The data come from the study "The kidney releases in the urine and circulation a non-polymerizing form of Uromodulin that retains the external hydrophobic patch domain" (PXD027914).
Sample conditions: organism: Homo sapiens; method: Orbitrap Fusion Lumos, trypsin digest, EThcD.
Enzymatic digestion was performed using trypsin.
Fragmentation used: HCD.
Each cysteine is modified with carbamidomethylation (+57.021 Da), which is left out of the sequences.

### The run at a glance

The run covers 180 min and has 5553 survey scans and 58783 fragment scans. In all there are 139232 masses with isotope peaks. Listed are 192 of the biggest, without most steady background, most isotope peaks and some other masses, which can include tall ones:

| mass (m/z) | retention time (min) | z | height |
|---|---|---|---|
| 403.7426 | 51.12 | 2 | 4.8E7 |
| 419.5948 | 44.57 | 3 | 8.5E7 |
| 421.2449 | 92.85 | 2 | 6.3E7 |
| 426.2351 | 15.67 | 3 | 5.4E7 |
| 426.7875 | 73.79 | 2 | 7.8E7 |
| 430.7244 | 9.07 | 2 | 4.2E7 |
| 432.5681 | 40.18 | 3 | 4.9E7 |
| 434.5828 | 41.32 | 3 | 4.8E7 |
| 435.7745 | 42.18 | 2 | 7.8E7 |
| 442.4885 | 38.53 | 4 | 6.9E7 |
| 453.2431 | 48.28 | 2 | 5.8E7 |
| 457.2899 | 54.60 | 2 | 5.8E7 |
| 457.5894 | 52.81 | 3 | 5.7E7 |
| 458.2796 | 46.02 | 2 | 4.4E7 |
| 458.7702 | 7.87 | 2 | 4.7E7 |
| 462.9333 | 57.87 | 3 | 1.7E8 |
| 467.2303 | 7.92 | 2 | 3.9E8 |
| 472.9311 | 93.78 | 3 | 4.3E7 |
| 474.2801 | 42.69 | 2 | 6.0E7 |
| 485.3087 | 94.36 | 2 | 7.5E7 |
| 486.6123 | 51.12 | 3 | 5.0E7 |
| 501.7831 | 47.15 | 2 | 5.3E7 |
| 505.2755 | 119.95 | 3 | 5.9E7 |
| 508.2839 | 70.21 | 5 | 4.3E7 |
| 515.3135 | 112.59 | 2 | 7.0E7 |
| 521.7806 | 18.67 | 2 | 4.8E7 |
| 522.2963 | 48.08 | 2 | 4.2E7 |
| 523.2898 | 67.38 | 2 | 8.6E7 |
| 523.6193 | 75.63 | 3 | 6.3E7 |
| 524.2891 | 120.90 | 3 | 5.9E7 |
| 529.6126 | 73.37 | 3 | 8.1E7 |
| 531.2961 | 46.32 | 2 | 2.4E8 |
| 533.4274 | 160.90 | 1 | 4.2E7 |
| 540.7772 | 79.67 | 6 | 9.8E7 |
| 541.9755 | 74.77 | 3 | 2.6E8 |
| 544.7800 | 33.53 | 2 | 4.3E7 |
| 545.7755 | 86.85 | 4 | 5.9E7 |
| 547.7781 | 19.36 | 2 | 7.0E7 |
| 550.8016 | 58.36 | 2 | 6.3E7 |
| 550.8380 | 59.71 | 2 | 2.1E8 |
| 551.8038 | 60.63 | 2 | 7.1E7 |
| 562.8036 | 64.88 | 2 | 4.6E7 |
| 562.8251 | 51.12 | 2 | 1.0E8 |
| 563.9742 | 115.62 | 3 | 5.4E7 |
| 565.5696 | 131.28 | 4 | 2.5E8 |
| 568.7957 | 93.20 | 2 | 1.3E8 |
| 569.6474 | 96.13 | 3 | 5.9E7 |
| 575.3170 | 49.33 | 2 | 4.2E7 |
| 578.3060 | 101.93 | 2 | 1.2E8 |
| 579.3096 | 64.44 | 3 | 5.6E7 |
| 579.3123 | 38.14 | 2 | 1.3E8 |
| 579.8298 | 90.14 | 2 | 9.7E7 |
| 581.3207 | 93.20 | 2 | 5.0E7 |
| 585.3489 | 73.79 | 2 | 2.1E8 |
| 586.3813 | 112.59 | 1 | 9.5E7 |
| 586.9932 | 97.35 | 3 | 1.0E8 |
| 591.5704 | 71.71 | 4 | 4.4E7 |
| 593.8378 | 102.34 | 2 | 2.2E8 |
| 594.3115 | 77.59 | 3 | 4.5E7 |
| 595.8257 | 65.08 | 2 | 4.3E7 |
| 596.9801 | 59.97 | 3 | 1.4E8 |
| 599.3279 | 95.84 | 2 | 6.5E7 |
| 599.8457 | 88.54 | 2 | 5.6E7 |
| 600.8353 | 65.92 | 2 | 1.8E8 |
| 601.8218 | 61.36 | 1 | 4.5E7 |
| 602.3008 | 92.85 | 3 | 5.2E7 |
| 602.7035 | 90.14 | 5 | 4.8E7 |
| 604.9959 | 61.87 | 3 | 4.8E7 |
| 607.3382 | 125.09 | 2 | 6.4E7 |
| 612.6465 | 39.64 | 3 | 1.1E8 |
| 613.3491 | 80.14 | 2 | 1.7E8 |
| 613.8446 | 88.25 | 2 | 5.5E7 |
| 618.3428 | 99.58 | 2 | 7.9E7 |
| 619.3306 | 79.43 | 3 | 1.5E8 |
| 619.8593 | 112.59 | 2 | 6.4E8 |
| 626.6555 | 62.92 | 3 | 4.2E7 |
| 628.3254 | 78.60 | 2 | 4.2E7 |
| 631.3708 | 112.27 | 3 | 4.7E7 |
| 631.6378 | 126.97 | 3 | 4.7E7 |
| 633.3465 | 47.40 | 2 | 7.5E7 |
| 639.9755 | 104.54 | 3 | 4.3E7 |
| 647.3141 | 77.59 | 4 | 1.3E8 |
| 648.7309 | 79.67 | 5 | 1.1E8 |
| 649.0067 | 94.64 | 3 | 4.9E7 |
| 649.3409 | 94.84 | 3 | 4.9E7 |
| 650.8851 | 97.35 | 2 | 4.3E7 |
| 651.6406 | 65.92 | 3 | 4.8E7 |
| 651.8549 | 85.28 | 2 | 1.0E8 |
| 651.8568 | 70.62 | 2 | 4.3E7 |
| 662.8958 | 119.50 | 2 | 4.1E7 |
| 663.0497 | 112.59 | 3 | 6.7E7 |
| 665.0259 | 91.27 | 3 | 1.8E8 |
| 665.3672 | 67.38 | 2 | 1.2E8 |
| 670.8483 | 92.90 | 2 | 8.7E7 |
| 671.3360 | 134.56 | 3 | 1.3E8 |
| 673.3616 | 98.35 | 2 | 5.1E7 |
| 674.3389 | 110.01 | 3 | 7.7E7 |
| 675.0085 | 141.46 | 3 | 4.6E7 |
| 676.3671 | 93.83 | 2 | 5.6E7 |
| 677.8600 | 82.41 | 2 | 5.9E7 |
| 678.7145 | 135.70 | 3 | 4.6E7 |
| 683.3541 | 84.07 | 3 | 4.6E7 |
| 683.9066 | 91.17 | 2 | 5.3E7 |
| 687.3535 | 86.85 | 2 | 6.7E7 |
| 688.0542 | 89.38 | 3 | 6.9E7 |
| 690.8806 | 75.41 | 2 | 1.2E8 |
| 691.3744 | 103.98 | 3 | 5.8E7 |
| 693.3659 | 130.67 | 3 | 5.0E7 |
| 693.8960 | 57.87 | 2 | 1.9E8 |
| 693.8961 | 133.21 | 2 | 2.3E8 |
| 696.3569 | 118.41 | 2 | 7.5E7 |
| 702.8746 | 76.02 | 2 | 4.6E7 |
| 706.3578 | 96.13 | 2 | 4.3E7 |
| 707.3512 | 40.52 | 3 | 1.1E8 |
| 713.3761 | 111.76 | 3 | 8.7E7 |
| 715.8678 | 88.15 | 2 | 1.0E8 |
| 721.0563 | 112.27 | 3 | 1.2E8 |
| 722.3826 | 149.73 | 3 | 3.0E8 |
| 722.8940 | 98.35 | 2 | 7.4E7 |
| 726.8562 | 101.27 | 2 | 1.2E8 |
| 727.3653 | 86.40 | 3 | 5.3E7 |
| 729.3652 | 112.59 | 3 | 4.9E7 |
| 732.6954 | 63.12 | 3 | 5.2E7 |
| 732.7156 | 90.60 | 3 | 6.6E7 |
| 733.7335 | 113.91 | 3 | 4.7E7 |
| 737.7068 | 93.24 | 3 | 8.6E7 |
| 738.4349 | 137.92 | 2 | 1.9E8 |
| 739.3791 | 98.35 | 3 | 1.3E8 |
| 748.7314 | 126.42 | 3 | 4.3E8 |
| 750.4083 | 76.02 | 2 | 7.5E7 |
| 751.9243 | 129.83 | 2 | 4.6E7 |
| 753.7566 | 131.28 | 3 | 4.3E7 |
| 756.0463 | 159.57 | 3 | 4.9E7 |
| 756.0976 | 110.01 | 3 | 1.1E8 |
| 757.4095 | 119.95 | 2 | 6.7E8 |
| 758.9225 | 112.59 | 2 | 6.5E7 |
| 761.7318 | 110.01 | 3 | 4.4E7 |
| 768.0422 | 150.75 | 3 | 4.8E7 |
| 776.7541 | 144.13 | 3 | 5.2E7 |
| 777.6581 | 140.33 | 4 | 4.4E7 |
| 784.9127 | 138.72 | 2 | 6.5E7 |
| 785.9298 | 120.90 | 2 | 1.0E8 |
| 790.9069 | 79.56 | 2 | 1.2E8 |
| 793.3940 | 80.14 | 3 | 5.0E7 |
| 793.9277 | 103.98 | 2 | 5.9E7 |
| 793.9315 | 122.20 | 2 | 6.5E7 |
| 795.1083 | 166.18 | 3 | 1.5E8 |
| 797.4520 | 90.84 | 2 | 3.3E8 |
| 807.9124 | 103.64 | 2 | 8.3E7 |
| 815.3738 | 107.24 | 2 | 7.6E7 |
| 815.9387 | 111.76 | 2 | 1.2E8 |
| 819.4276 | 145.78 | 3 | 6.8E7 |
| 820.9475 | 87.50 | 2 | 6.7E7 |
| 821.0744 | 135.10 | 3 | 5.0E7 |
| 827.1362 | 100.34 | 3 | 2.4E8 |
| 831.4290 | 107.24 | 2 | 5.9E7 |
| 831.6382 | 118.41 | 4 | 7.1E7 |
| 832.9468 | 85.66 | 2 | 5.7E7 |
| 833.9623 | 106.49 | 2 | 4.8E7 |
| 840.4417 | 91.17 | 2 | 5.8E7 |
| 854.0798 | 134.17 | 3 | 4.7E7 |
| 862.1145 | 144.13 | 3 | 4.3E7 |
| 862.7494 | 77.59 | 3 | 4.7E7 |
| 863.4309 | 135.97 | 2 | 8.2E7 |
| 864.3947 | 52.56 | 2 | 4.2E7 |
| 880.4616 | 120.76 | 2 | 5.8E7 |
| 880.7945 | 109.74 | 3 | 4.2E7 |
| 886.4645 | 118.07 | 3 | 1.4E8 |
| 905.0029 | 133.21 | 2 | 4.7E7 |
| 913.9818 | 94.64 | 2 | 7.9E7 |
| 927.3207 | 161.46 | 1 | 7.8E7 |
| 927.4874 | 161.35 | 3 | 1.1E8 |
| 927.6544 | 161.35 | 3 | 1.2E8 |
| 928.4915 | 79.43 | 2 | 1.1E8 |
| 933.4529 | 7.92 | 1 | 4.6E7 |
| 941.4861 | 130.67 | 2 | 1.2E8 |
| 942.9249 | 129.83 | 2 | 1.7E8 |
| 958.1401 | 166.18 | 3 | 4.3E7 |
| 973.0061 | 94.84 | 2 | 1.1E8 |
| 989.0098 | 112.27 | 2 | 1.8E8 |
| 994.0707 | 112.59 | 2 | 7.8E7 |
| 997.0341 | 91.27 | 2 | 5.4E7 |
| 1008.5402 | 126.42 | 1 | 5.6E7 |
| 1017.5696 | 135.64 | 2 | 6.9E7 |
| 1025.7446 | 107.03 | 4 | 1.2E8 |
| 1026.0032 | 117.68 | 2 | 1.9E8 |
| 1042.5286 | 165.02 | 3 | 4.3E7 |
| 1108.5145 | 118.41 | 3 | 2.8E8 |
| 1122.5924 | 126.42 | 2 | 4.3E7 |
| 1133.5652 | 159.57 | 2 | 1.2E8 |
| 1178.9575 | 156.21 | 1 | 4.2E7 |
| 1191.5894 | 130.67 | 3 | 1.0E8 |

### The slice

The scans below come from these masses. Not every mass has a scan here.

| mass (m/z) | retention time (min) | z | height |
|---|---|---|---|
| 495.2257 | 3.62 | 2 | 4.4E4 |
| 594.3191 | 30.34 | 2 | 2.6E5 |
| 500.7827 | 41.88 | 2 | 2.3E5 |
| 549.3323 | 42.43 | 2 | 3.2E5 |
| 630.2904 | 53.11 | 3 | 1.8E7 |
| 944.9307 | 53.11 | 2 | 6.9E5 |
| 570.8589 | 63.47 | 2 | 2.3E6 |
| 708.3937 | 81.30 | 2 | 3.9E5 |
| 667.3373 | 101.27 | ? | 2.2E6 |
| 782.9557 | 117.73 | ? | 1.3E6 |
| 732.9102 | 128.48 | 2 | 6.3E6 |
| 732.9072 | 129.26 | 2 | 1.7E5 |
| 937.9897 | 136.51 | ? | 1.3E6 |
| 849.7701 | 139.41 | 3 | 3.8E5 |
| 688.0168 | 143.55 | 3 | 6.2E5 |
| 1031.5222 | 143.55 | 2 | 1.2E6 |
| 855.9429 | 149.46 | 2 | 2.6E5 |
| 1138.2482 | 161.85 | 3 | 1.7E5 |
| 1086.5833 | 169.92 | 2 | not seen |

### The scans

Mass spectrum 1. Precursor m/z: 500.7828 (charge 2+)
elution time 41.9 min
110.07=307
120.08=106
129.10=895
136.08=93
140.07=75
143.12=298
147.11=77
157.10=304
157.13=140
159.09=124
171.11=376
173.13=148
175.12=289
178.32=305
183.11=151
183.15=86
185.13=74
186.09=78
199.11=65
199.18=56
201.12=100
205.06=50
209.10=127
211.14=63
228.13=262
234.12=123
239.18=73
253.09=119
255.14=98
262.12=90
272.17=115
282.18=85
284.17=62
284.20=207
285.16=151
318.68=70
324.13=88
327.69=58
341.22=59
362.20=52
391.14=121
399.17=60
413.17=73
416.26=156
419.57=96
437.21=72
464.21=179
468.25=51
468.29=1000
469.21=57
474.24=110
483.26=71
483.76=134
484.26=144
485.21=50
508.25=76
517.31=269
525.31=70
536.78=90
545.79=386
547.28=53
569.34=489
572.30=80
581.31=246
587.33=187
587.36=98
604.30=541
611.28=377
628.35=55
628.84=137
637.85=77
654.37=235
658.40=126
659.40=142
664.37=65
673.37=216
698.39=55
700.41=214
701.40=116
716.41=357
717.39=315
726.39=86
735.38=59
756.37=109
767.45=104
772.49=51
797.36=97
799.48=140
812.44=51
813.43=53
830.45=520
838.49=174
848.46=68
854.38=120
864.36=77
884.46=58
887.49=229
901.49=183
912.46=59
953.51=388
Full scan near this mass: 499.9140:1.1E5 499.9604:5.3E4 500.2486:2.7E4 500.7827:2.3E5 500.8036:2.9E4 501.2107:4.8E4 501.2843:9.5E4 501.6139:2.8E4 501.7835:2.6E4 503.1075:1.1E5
Matched peaks: y1+ (175.12), y2+ (272.17), y4+ (468.29), y5+ (569.34), y6+ (716.41), y7+ (830.45), y8+ (901.49), b2+ (171.11), b3+ (285.16), y2-NH3+ (255.14), y6-H2O+ (698.39), y7-H2O+ (812.44), y7-NH3+ (813.43), y8-NH3+ (884.46), a2+ (143.12), Imm-F (120.08)
Call: VANFTPVPR (almost certain, 99%)

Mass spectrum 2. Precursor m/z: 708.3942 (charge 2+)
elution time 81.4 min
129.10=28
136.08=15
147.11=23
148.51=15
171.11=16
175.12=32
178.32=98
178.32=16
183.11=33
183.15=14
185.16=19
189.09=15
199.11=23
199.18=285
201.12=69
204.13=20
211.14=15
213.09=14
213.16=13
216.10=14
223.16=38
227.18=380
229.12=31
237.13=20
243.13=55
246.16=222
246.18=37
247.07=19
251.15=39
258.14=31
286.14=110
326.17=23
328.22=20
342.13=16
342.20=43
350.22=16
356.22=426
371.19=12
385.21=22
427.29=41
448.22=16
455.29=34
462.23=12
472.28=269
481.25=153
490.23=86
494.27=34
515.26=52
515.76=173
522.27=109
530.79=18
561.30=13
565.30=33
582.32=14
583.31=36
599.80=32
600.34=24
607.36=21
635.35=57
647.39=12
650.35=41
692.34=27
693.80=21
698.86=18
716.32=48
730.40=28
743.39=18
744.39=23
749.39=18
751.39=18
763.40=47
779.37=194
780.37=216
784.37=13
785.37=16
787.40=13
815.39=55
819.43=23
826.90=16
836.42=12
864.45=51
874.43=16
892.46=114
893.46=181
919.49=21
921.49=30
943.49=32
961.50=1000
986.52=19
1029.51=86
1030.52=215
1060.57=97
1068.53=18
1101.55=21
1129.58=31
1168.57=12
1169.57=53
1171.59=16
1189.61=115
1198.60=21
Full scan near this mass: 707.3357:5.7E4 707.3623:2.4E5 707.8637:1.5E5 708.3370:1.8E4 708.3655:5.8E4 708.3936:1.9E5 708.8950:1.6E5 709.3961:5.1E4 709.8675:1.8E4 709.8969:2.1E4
Matched peaks: y1+ (147.11), y2+ (246.18), y4+ (472.28), y5+ (600.34), y6+ (763.40), y7+ (864.45), y8+ (961.50), y8++ (481.25), y9+ (1060.57), y9++ (530.79), y10+ (1189.61), b2+ (227.18), b3+ (356.22), b4+ (455.29), y1-H2O+ (129.10), y5-H2O+ (582.32), y5-NH3+ (583.31), y8-H2O+ (943.49), y10-H2O+ (1171.59), a2+ (199.18), a3+ (328.22), a4+ (427.29), internal PT-CO (171.11), internal PT (199.11), internal EV-CO (201.12), internal EV (229.12), internal LE (243.13), internal EVP (326.17), internal LEV (342.20), internal PTYQ (490.23), internal PTYQPE (716.32), Imm-Y (136.08)
Call: LLEVPTYQPEVK (almost certain, 99%)
Likely also present: DGLVHISMLSDAR (2+, m/z 707.36): y1+ (175.12), y2+ (246.16), b3+ (286.14), b4+ (385.21), y4+ (448.22), b5+ (522.27), y5+ (561.30), b6+ (635.35), y6+ (692.34), y7+ (779.37), y8+ (892.46), y9+ (1029.51), b11+ (1168.57)

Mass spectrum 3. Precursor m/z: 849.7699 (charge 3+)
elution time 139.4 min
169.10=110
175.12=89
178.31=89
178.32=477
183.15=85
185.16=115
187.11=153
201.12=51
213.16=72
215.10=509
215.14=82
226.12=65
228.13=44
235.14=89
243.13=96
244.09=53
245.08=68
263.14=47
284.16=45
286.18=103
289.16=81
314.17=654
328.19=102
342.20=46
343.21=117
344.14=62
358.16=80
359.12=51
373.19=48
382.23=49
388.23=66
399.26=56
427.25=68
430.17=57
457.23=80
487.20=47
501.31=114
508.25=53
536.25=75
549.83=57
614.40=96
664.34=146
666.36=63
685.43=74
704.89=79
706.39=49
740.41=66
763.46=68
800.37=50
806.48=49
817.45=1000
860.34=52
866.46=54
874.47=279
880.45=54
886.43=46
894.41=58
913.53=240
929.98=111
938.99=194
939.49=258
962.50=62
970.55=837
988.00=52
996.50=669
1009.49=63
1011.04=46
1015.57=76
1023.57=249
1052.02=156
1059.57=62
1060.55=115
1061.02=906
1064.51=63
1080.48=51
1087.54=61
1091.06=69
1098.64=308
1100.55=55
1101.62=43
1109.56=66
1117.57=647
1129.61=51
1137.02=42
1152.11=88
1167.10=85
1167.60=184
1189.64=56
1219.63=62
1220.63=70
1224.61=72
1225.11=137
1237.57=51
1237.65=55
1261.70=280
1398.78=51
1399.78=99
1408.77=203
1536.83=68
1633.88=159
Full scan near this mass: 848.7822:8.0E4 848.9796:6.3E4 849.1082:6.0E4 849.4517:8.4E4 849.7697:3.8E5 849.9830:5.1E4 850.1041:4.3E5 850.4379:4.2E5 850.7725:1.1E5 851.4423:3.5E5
Matched peaks: y1+ (175.12), y2+ (289.16), y3+ (388.23), y4+ (501.31), y5+ (614.40), y6+ (685.43), y8+ (913.53), y9+ (970.55), y10+ (1098.64), y10++ (549.83), y11+ (1261.70), y12+ (1408.77), y12++ (704.89), y13++ (740.41), y14+ (1536.83), y15+ (1633.88), y15++ (817.45), y16++ (874.47), y17++ (938.99), y18++ (996.50), y19++ (1061.02), y20++ (1117.57), y21++ (1167.10), y22++ (1224.61), b2+ (215.10), b3+ (314.17), b4+ (427.25), b7+ (800.37), y17-H2O++ (929.98), y19-H2O++ (1052.02), a2+ (187.11), a3+ (286.18), a4+ (399.26), internal VL-CO (185.16), internal VL (213.16), internal LE-CO (215.14), internal PGA (226.12), internal LE (243.13), internal EN (244.09), internal ED (245.08), internal DVL (328.19), internal VLE (342.20), internal LED (358.16), internal DEN (359.12), internal PGAF (373.19), internal DVLE (457.23), internal LEDE (487.20), internal PGAFY (536.25), internal PGAFYK (664.34), y17++ isotope (939.49), y21++ isotope (1167.60), y22++ isotope (1225.11)
Call: VDVLEDENPGAFYKGPMALLVNR (almost certain, 99%)

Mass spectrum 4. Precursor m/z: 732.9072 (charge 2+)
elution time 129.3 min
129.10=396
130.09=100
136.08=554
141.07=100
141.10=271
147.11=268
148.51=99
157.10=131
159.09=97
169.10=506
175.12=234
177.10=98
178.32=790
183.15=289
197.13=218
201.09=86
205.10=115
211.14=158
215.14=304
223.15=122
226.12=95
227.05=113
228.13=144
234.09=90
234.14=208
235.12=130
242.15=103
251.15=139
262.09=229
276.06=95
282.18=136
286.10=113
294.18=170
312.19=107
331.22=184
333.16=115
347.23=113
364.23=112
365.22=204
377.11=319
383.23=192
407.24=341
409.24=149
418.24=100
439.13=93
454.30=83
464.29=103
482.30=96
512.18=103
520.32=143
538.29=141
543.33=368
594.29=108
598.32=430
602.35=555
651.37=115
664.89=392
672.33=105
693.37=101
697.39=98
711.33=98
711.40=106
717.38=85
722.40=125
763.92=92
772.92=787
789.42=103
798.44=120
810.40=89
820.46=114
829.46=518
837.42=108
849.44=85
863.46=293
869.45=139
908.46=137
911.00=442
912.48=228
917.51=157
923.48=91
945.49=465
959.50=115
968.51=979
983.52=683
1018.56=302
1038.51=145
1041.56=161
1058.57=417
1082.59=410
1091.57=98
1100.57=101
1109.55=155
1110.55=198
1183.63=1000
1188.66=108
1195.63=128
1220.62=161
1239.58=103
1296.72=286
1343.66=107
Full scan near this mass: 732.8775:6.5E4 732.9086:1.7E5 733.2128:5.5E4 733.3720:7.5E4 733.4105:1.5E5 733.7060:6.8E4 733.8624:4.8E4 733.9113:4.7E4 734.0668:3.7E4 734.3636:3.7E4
Matched peaks: y1+ (147.11), y3+ (409.24), y4+ (538.29), y5+ (651.37), y6+ (798.44), y7+ (912.48), y8+ (983.52), y9+ (1082.59), y10+ (1183.63), y11+ (1296.72), y12++ (697.39), b2+ (169.10), b3+ (282.18), b4+ (383.23), b5+ (482.30), y1-H2O+ (129.10), y1-NH3+ (130.09), b4-H2O+ (365.22), b5-H2O+ (464.29), a2+ (141.10), a5+ (454.30), internal PIT-H2O (294.18), internal PIT (312.19), internal ANF (333.16), Imm-Y (136.08)
Call: APITVANFIEYVK (more likely than not, 75%) or APLTVANFIEYVK (less likely, 25%)
Mass alone cannot separate the I and L versions.

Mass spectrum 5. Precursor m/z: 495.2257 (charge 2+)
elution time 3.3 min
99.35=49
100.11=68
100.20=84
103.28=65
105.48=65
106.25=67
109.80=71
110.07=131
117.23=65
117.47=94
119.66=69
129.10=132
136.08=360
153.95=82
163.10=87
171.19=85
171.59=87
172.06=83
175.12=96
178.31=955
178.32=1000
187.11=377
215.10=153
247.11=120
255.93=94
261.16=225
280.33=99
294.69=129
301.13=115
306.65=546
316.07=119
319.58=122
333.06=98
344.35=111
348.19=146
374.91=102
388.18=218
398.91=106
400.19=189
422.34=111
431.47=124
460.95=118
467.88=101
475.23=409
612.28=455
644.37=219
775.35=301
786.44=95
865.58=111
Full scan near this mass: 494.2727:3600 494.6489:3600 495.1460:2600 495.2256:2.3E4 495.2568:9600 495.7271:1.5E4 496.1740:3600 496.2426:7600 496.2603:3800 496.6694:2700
Matched peaks: y1+ (175.12), y4+ (475.23), y5+ (612.28), y5++ (306.65), y6+ (775.35), y6++ (388.18), b2+ (215.10), a2+ (187.11), Imm-H (110.07), Imm-Y (136.08)
Call: DVYHGNER (more likely than not, 65%)

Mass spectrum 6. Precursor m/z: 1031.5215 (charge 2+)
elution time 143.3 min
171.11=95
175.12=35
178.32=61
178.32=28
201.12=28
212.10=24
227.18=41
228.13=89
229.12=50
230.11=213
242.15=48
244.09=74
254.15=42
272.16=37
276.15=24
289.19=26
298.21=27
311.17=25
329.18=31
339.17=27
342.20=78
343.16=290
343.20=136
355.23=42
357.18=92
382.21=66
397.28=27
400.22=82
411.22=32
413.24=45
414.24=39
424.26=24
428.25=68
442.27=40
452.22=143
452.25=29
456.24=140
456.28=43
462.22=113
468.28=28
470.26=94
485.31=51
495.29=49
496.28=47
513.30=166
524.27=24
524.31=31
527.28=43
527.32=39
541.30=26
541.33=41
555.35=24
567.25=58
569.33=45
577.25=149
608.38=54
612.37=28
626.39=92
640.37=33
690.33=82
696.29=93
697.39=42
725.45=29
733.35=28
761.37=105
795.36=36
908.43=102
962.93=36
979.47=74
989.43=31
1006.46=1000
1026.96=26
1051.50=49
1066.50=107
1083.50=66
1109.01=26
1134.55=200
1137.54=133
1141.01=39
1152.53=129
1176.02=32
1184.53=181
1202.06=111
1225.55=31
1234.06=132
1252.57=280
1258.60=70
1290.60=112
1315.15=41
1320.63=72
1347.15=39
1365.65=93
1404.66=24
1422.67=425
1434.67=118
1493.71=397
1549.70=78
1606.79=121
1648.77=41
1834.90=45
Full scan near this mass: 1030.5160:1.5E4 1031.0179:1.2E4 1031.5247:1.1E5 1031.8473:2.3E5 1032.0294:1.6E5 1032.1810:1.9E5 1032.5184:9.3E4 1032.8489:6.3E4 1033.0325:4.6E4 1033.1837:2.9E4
Matched peaks: y2+ (276.15), y4+ (462.22), y5+ (577.25), y6+ (690.33), y7+ (761.37), y8+ (908.43), y9+ (979.47), y10+ (1066.50), y11+ (1137.54), y12+ (1252.57), y13+ (1365.65), y14+ (1422.67), y15+ (1493.71), y16+ (1606.79), y18+ (1834.90), b2+ (228.13), b3+ (343.16), b4+ (456.24), b5+ (569.33), b6+ (640.37), b7+ (697.39), y14-H2O+ (1404.66), a4+ (428.25), a5+ (541.33), a6+ (612.37), internal ASA-H2O (212.10), internal ASA (230.11), internal LAG (242.15), internal LLA (298.21), internal DLL (342.20), internal LLAG (355.23), internal QDL (357.18), internal DLLA (413.24), internal QDLL (470.26)
Call: VQDLLAGIDASAFAIDGEEK (almost certain, 99%)
Likely also present: AVTQLLVSDLQEM(+15.99)VDNWKPNVEDNYR (3+, m/z 1031.51): b2+ (171.11), y1+ (175.12), b3+ (272.16), b4+ (400.22), y3+ (452.22), b5+ (513.30), y4+ (567.25), b6+ (626.39), y5+ (696.29), b7+ (725.45), y6+ (795.36), y8+ (1006.46), y9+ (1134.55), y10+ (1320.63), y11+ (1434.67), y12+ (1549.70), y13+ (1648.77)

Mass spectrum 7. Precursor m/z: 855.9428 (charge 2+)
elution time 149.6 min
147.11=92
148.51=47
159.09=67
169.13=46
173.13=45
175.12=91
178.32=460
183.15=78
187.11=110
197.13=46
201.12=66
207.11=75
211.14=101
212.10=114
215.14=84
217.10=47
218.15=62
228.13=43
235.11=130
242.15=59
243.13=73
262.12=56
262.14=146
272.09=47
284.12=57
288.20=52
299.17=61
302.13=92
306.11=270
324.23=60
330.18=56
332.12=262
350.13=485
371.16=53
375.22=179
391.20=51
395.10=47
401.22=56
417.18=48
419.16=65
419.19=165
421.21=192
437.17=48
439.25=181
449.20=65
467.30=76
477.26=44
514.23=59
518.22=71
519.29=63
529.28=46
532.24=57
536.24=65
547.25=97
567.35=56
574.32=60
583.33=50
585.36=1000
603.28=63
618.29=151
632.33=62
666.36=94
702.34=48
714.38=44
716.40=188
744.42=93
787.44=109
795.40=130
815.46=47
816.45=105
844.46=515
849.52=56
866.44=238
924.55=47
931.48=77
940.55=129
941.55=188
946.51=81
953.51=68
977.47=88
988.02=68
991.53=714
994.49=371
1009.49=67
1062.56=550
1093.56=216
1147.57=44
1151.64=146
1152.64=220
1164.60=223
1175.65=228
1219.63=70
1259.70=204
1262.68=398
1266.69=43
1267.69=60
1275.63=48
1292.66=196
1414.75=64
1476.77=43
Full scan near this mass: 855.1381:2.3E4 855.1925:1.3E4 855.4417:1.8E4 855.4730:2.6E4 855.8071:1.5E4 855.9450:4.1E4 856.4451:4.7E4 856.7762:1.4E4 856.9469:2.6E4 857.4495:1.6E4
Matched peaks: y1+ (147.11), y2+ (262.14), y3+ (375.22), y5+ (585.36), y6+ (716.40), y7+ (787.44), y8+ (844.46), y9+ (991.53), y10+ (1062.56), y11+ (1175.65), y12+ (1262.68), y14+ (1476.77), b2+ (235.11), b3+ (350.13), b4+ (449.20), b5+ (536.24), y5-H2O+ (567.35), b2-H2O+ (217.10), b3-H2O+ (332.12), b5-H2O+ (518.22), b7-H2O+ (702.34), b10-H2O+ (977.47), a2+ (207.11), a4+ (421.21), internal SL-CO (173.13), internal PL-CO (183.15), internal VS (187.11), internal SL (201.12), internal PL (211.14), internal SDV-H2O (284.12), internal SDV (302.13), internal PLL (324.23), internal PLLD (439.25)
Call: FSDVSLAFGAMPLLDK (almost certain, 99%)
Likely also present: APAKVPVSVMGLDFPNPVGLAAGLDK (3+, m/z 855.14): b5+ (467.30), y6+ (574.32), y8+ (744.42), b9+ (849.52), y10+ (940.55), y12+ (1151.64)

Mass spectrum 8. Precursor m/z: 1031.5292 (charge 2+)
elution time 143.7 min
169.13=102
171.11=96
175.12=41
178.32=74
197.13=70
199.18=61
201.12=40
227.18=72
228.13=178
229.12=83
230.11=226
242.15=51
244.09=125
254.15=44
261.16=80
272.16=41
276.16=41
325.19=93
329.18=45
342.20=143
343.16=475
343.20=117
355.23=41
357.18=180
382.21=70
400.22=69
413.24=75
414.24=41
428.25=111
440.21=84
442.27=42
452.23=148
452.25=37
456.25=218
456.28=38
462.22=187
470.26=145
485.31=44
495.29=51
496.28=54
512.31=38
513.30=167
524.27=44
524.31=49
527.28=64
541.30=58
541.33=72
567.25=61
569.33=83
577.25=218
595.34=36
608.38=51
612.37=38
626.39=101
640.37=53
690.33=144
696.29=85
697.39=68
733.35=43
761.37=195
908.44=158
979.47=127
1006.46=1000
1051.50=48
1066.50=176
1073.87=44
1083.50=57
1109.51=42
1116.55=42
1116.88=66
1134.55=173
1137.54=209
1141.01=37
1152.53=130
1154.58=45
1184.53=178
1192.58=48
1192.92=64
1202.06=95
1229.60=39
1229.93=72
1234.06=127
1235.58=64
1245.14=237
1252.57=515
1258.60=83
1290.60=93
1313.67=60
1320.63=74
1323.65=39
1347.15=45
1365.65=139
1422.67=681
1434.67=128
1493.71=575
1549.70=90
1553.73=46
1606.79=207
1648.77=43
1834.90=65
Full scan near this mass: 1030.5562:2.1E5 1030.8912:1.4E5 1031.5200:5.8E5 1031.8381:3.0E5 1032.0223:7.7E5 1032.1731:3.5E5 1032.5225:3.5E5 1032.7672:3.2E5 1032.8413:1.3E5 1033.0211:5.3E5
Same precursor as scan 6 and at about the same time. The peaks in common include scan 6's y10+, y11+, y12+, y13+, y14+, y15+, y16+ and y18+.
Matched peaks: y2+ (276.16), y4+ (462.22), y5+ (577.25), y6+ (690.33), y7+ (761.37), y8+ (908.44), y9+ (979.47), y10+ (1066.50), y11+ (1137.54), y12+ (1252.57), y13+ (1365.65), y14+ (1422.67), y15+ (1493.71), y16+ (1606.79), y18+ (1834.90), b2+ (228.13), b3+ (343.16), b4+ (456.25), b5+ (569.33), b6+ (640.37), b7+ (697.39), a4+ (428.25), a5+ (541.33), a6+ (612.37), internal GI (171.11), internal LL-CO (199.18), internal DL-CO (201.12), internal LL (227.18), internal DL (229.12), internal ASA (230.11), internal LAG (242.15), internal QD (244.09), internal DLL (342.20), internal LLAG (355.23), internal QDL (357.18), internal DLLA (413.24), internal QDLL (470.26)
Call: VQDLLAGIDASAFAIDGEEK (highly likely, 90%)

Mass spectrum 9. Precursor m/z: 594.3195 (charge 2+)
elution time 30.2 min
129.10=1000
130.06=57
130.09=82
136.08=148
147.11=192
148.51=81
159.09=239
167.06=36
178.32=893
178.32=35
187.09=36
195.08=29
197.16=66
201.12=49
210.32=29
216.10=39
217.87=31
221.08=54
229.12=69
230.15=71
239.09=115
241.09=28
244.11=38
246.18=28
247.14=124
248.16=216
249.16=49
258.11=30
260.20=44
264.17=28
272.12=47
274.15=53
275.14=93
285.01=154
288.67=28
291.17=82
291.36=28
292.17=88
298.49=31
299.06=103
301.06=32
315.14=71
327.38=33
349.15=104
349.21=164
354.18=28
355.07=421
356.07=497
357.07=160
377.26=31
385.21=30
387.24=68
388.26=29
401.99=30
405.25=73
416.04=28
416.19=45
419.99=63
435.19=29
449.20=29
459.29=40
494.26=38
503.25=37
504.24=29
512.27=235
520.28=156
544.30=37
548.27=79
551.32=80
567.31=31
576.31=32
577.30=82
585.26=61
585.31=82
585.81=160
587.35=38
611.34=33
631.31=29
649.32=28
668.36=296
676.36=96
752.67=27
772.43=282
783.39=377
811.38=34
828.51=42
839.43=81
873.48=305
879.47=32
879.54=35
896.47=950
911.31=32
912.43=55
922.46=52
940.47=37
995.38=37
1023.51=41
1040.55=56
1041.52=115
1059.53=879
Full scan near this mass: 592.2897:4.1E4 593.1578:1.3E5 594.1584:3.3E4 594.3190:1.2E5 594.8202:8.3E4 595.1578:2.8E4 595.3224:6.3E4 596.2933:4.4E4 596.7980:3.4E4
Matched peaks: y1+ (147.11), y2+ (248.16), y3+ (349.21), y4+ (512.27), y5+ (611.34), y6+ (668.36), y7+ (783.39), y8+ (896.47), y9+ (1059.53), b2+ (292.17), b3+ (405.25), b4+ (520.28), b5+ (577.30), b6+ (676.36), b7+ (839.43), b8+ (940.47), b9+ (1041.52), y1-H2O+ (129.10), y1-NH3+ (130.09), y2-H2O+ (230.15), y4-H2O+ (494.26), b2-H2O+ (274.15), b2-NH3+ (275.14), b3-H2O+ (387.24), b4-NH3+ (503.25), b8-H2O+ (922.46), b9-H2O+ (1023.51), a2+ (264.17), a3+ (377.26), precursor-H2O++ (585.31), precursor-NH3++ (585.81), internal LD-CO (201.12), internal LD (229.12), internal DGV (272.12), internal LDGV (385.21), internal DGVY (435.19), internal YLDG (449.20), Imm-Y (136.08)
Call: KYLDGVYTTK (almost certain, 99%)

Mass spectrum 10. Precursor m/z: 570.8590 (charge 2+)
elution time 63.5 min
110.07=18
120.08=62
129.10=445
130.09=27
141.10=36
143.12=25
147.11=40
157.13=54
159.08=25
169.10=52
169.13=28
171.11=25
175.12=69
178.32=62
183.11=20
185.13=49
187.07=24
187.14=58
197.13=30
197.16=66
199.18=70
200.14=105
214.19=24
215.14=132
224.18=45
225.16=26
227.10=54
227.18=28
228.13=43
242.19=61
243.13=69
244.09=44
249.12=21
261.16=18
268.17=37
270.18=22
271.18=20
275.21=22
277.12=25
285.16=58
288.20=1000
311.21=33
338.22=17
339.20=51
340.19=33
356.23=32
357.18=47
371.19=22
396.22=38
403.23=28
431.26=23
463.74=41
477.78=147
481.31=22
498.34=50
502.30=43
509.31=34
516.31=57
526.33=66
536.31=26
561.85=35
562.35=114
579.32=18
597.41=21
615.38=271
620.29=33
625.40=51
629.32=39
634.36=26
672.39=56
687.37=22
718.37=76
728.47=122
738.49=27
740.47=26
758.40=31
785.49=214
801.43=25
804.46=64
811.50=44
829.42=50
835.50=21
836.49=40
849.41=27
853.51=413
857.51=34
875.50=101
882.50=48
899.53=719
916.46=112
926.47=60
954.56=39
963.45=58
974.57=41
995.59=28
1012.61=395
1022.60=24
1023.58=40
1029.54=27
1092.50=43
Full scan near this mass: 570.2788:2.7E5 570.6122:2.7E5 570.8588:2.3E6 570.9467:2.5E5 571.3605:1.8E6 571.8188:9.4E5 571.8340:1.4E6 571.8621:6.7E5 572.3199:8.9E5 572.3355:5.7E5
Matched peaks: y1+ (175.12), y2+ (288.20), y3+ (403.23), y4+ (516.31), y5+ (615.38), y6+ (728.47), y7+ (785.49), y8+ (899.53), y9+ (1012.61), b2+ (242.19), b3+ (356.23), b5+ (526.33), b6+ (625.40), b7+ (738.49), b8+ (853.51), y2-NH3+ (271.18), y8-NH3+ (882.50), y9-NH3+ (995.59), b2-H2O+ (224.18), b2-NH3+ (225.16), b3-H2O+ (338.22), b3-NH3+ (339.20), b4-NH3+ (396.22), b5-NH3+ (509.31), b8-H2O+ (835.50), b8-NH3+ (836.49), a2+ (214.19), a5+ (498.34), a6+ (597.41), precursor-H2O++ (561.85), precursor-NH3++ (562.35), internal GI-CO (143.12), internal GI (171.11), internal LN-CO (200.14), internal LN (228.13), internal GIV (270.18), internal LNG (285.16)
Call: KLNGIVLDLR (about even, 50%) or KLNGLVLDLR (about even, 50%)
Mass alone cannot separate the I and L versions.

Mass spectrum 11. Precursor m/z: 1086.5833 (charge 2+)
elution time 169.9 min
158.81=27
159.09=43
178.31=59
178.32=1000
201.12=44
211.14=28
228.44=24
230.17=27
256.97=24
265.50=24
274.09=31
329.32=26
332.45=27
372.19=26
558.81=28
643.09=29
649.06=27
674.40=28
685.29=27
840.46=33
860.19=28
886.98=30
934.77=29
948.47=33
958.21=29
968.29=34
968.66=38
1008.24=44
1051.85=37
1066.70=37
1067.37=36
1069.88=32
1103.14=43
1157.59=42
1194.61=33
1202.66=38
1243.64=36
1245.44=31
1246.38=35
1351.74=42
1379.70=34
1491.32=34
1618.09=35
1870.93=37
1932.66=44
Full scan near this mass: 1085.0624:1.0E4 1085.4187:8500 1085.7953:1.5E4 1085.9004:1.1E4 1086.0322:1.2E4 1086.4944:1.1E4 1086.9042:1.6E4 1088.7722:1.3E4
Matched peaks: no assignments
Call: none found

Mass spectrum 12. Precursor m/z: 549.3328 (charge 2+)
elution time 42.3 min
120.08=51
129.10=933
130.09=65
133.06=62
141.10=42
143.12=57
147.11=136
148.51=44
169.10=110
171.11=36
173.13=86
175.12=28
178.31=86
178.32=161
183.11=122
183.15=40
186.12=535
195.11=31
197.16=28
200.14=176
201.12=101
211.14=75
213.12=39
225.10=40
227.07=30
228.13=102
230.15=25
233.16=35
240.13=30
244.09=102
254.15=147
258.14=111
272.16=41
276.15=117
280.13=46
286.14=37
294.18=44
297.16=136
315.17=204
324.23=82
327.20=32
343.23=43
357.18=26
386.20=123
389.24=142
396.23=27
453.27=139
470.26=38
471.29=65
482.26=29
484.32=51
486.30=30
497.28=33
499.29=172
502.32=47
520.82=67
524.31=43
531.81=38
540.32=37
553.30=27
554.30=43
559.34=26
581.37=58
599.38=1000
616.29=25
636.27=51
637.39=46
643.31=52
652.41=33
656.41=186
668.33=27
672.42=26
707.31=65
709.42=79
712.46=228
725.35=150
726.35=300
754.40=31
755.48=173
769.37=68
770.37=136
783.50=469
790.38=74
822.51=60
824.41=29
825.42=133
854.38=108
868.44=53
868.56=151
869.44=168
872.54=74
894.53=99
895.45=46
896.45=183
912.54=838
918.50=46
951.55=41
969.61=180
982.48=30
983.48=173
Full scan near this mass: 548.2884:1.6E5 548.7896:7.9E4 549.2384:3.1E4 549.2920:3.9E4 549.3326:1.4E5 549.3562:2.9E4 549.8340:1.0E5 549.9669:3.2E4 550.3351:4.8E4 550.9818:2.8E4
Matched peaks: y1+ (147.11), y2+ (276.15), y3+ (389.24), y4+ (502.32), y5+ (599.38), y6+ (712.46), y7+ (783.50), y8+ (912.54), y9++ (520.82), b2+ (186.12), b3+ (315.17), b4+ (386.20), b5+ (499.29), b7+ (709.42), b8+ (822.51), b9+ (951.55), y1-H2O+ (129.10), y1-NH3+ (130.09), y2-H2O+ (258.14), y5-H2O+ (581.37), y8-H2O+ (894.53), b2-NH3+ (169.10), b3-H2O+ (297.16), b5-NH3+ (482.26), a5+ (471.29), precursor-H2O++ (540.32), internal IP-CO (183.15), internal IP (211.14), internal IPL (324.23), internal PLLE (453.27)
Call: GKEAIPLLEK (more likely than not, 75%) or GKEALPLLEK (less likely, 25%)
Mass alone cannot separate the I and L versions.

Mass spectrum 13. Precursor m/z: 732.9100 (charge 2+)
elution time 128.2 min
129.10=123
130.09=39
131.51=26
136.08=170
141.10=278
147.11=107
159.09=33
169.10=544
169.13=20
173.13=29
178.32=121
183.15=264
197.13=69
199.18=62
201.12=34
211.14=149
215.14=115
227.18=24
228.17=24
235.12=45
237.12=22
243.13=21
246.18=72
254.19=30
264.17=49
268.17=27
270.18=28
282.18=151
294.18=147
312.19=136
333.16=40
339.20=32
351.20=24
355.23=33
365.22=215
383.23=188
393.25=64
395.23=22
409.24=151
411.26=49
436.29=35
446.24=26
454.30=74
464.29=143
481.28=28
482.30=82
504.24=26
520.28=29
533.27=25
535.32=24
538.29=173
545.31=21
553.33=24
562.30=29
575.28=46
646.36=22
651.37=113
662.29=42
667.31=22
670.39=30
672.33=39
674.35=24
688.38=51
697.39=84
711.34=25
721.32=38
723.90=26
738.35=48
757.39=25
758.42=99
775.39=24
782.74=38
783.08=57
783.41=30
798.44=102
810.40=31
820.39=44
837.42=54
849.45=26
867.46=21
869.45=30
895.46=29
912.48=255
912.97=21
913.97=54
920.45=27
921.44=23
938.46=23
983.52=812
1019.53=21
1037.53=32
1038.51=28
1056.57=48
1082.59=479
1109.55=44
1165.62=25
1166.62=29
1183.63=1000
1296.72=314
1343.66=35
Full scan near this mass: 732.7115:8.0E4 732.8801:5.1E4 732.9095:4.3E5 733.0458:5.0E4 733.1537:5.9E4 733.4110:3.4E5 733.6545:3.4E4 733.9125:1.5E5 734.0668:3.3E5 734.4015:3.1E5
Matched peaks: y1+ (147.11), y2+ (246.18), y3+ (409.24), y4+ (538.29), y5+ (651.37), y6+ (798.44), y7+ (912.48), y8+ (983.52), y9+ (1082.59), y10+ (1183.63), y11+ (1296.72), y12++ (697.39), b2+ (169.10), b3+ (282.18), b4+ (383.23), b5+ (482.30), b6+ (553.33), b10+ (1056.57), y1-H2O+ (129.10), y1-NH3+ (130.09), y2-H2O+ (228.17), y4-H2O+ (520.28), y7-NH3+ (895.46), y10-H2O+ (1165.62), y10-NH3+ (1166.62), y12-H2O++ (688.38), b3-H2O+ (264.17), b4-H2O+ (365.22), b5-H2O+ (464.29), b6-H2O+ (535.32), a2+ (141.10), a3+ (254.19), a4+ (355.23), a5+ (454.30), precursor-H2O++ (723.90), internal TV-CO (173.13), internal PI-CO (183.15), internal IT-H2O (197.13), internal TV (201.12), internal PI (211.14), internal IT (215.14), internal IE (243.13), internal PIT-H2O (294.18), internal PIT (312.19), internal ANF (333.16), internal PITV (411.26), internal ANFI (446.24), internal NFIE (504.24), Imm-Y (136.08)
Call: APITVANFIEYVK (more likely than not, 75%) or APLTVANFIEYVK (less likely, 25%)
Mass alone cannot separate the I and L versions.

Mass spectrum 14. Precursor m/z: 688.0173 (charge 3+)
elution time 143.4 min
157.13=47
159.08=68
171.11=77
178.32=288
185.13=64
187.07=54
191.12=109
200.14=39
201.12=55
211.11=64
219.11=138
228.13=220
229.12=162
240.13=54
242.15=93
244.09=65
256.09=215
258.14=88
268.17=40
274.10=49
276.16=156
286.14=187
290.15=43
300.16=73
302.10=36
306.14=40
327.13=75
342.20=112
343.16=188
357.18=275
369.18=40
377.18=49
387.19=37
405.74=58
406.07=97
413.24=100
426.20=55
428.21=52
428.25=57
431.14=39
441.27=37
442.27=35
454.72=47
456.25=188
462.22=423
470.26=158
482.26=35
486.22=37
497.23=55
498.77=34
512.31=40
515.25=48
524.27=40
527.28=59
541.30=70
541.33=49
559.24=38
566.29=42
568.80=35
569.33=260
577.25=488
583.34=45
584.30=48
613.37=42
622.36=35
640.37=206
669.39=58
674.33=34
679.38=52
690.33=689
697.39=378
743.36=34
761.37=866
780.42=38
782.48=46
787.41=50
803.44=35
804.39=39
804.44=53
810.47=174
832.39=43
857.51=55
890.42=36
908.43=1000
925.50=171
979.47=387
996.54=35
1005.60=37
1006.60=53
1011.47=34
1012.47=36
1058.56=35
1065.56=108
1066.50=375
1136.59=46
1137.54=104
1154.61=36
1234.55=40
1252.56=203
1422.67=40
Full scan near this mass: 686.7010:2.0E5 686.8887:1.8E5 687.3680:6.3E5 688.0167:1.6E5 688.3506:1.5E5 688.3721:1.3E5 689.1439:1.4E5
Same neutral mass as scan 6, in a different charge state and at about the same time. Recurring here: scan 6's y6+, y7+, y8+, y9+, y10+, y11+, y12+ and y14+.
Matched peaks: y2+ (276.16), y4+ (462.22), y5+ (577.25), y6+ (690.33), y7+ (761.37), y8+ (908.43), y8++ (454.72), y9+ (979.47), y10+ (1066.50), y11+ (1137.54), y12+ (1252.56), y14+ (1422.67), b2+ (228.13), b3+ (343.16), b4+ (456.25), b5+ (569.33), b6+ (640.37), b7+ (697.39), b8+ (810.47), b9+ (925.50), b10+ (996.54), b12+ (1154.61), y2-H2O+ (258.14), y3-H2O+ (387.19), y5-H2O+ (559.24), y7-H2O+ (743.36), y8-H2O+ (890.42), y12-H2O+ (1234.55), y13-H2O++ (674.33), b2-NH3+ (211.11), b6-H2O+ (622.36), b7-H2O+ (679.38), b11-H2O+ (1065.56), b12-H2O+ (1136.59), a2+ (200.14), a4+ (428.25), a5+ (541.33), a7+ (669.39), a8+ (782.48), internal LA-CO (157.13), internal AS (159.08), internal GI (171.11), internal LA (185.13), internal DA (187.07), internal AF-CO (191.12), internal DL-CO (201.12), internal AF (219.11), internal DL (229.12), internal LAG (242.15), internal QD (244.09), internal DAS-H2O (256.09), internal DAS (274.10), internal GID (286.14), internal AFA (290.15), internal IDA (300.16), internal DGE (302.10), internal SAF (306.14), internal DLL (342.20), internal QDL (357.18), internal ASAF (377.18), internal DLLA (413.24), internal DGEE (431.14), internal QDLL (470.26)
Call: VQDLLAGIDASAFAIDGEEK (almost certain, 99%)

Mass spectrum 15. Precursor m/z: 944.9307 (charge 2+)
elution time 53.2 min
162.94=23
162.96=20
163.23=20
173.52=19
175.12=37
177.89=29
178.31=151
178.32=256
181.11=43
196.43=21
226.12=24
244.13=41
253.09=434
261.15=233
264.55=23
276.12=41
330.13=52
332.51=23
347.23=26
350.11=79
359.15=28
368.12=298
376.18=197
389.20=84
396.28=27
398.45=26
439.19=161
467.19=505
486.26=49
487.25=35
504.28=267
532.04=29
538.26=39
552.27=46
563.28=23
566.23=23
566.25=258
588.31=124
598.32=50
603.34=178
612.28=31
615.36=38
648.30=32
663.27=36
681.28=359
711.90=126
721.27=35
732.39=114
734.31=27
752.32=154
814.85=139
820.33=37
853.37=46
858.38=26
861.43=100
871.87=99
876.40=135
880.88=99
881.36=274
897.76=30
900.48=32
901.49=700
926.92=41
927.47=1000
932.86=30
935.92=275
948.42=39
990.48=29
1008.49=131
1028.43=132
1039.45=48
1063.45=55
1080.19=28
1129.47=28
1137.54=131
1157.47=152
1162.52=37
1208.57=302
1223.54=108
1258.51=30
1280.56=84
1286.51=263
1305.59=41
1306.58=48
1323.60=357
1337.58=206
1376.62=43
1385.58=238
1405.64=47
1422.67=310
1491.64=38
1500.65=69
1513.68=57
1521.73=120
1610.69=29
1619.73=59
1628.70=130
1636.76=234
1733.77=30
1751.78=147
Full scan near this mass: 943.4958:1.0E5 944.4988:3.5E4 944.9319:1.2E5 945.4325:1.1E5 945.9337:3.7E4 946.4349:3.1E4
Matched peaks: y2+ (261.15), y3+ (376.18), y4+ (504.28), y5+ (603.34), y6+ (732.39), y7+ (861.43), y8+ (1008.49), y9+ (1137.54), y10+ (1208.57), y11+ (1323.60), y12+ (1422.67), y13+ (1521.73), y14+ (1636.76), y15+ (1751.78), y15++ (876.40), b2+ (253.09), b3+ (368.12), b4+ (467.19), b5+ (566.25), b6+ (681.28), b7+ (752.32), b8+ (881.36), b9+ (1028.43), b10+ (1157.47), b11+ (1286.51), b12+ (1385.58), b13+ (1513.68), b14+ (1628.70), b14++ (814.85), b15++ (871.87), y2-NH3+ (244.13), y3-NH3+ (359.15), y4-H2O+ (486.26), y4-NH3+ (487.25), y8-H2O+ (990.48), y11-H2O+ (1305.59), y11-NH3+ (1306.58), y12-NH3+ (1405.64), y14-NH3+ (1619.73), y15-H2O+ (1733.77), b3-H2O+ (350.11), b6-H2O+ (663.27), b7-H2O+ (734.31), b14-H2O+ (1610.69), a4+ (439.19), a5+ (538.26), a8+ (853.37), a10+ (1129.47), precursor-H2O++ (935.92), internal DDV (330.13)
Call: HDDVVDAEFEEVKDNK (almost certain, 99%)

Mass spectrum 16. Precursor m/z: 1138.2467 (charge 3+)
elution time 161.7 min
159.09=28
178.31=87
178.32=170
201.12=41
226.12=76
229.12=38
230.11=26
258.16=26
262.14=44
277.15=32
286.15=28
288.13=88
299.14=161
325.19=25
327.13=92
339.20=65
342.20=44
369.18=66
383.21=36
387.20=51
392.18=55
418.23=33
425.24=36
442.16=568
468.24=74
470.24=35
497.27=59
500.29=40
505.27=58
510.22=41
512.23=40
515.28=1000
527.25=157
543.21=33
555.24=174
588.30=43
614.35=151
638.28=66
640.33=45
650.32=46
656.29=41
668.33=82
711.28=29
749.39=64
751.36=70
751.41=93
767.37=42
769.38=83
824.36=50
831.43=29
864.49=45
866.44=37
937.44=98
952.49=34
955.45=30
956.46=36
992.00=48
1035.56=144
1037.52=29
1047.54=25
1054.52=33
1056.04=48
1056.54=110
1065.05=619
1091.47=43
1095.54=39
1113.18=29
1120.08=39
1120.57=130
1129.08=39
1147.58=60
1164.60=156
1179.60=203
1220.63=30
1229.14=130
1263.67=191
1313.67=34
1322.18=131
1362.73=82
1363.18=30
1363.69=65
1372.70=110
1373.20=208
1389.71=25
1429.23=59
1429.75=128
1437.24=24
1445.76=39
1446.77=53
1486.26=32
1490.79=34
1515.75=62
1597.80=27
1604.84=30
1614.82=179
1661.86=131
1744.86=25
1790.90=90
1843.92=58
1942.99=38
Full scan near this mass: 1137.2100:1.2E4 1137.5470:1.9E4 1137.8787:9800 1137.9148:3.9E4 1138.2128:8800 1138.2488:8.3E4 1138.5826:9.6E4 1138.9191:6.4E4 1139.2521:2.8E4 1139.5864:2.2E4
Matched peaks: y2+ (262.14), y4+ (418.23), y5+ (515.28), y6+ (614.35), y7+ (751.41), y8+ (864.49), y10+ (1035.56), y11+ (1164.60), y12+ (1263.67), y13+ (1362.73), y14+ (1490.79), y15+ (1604.84), y16+ (1661.86), y16++ (831.43), y17+ (1790.90), y18++ (952.49), y20++ (1065.05), y21++ (1129.08), y22++ (1179.60), y23++ (1229.14), y24++ (1322.18), y25++ (1372.70), y26++ (1429.23), b2+ (327.13), b3+ (442.16), b4+ (555.24), b5+ (668.33), b6+ (769.38), b7+ (955.45), b8+ (1054.52), y5-H2O+ (497.27), y11-NH3+ (1147.58), y20-H2O++ (1056.04), y20-NH3++ (1056.54), y21-H2O++ (1120.08), y21-NH3++ (1120.57), y23-NH3++ (1220.63), y24-NH3++ (1313.67), y25-H2O++ (1363.69), b5-H2O+ (650.32), b6-H2O+ (751.36), b7-H2O+ (937.44), a2+ (299.14), a4+ (527.25), a5+ (640.33), internal VT (201.12), internal QP (226.12), internal DI (229.12), internal TQ (230.11), internal WV-CO (258.16), internal WV (286.15), internal TW (288.13), internal PQL (339.20), internal DIL (342.20), internal PGVD (369.18), internal TWV (387.20), internal YDI (392.18), internal PQLE (468.24), internal LTWV (500.29), internal YDIL (505.27), Imm-W (159.09), b7+ isotope (956.46), y25++ isotope (1373.20)
Call: YYDILTWVTQPQLEGNQVVEGNLHVPGVDK isolated at M+1 (highly likely, 90%)

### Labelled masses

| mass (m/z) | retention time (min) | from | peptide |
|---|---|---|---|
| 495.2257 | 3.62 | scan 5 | DVYHGNER (uncertain) |
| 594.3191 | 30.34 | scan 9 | KYLDGVYTTK |
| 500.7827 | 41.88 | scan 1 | VANFTPVPR |
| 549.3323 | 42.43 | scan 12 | GKEAIPLLEK (I or L uncertain) |
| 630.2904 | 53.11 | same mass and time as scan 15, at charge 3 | HDDVVDAEFEEVKDNK |
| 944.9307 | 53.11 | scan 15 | HDDVVDAEFEEVKDNK |
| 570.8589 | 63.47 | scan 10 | KLNGIVLDLR (I or L uncertain) |
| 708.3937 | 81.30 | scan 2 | LLEVPTYQPEVK |
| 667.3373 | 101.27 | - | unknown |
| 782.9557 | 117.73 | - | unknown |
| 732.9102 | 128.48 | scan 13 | APITVANFIEYVK (I or L uncertain) |
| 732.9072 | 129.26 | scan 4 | APITVANFIEYVK (I or L uncertain) |
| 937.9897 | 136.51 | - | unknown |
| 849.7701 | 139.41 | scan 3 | VDVLEDENPGAFYKGPMALLVNR |
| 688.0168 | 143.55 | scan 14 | VQDLLAGIDASAFAIDGEEK |
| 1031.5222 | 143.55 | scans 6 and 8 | VQDLLAGIDASAFAIDGEEK |
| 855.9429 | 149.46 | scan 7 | FSDVSLAFGAMPLLDK |
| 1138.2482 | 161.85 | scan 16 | YYDILTWVTQPQLEGNQVVEGNLHVPGVDK isolated at M+1 |
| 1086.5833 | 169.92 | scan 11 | unknown |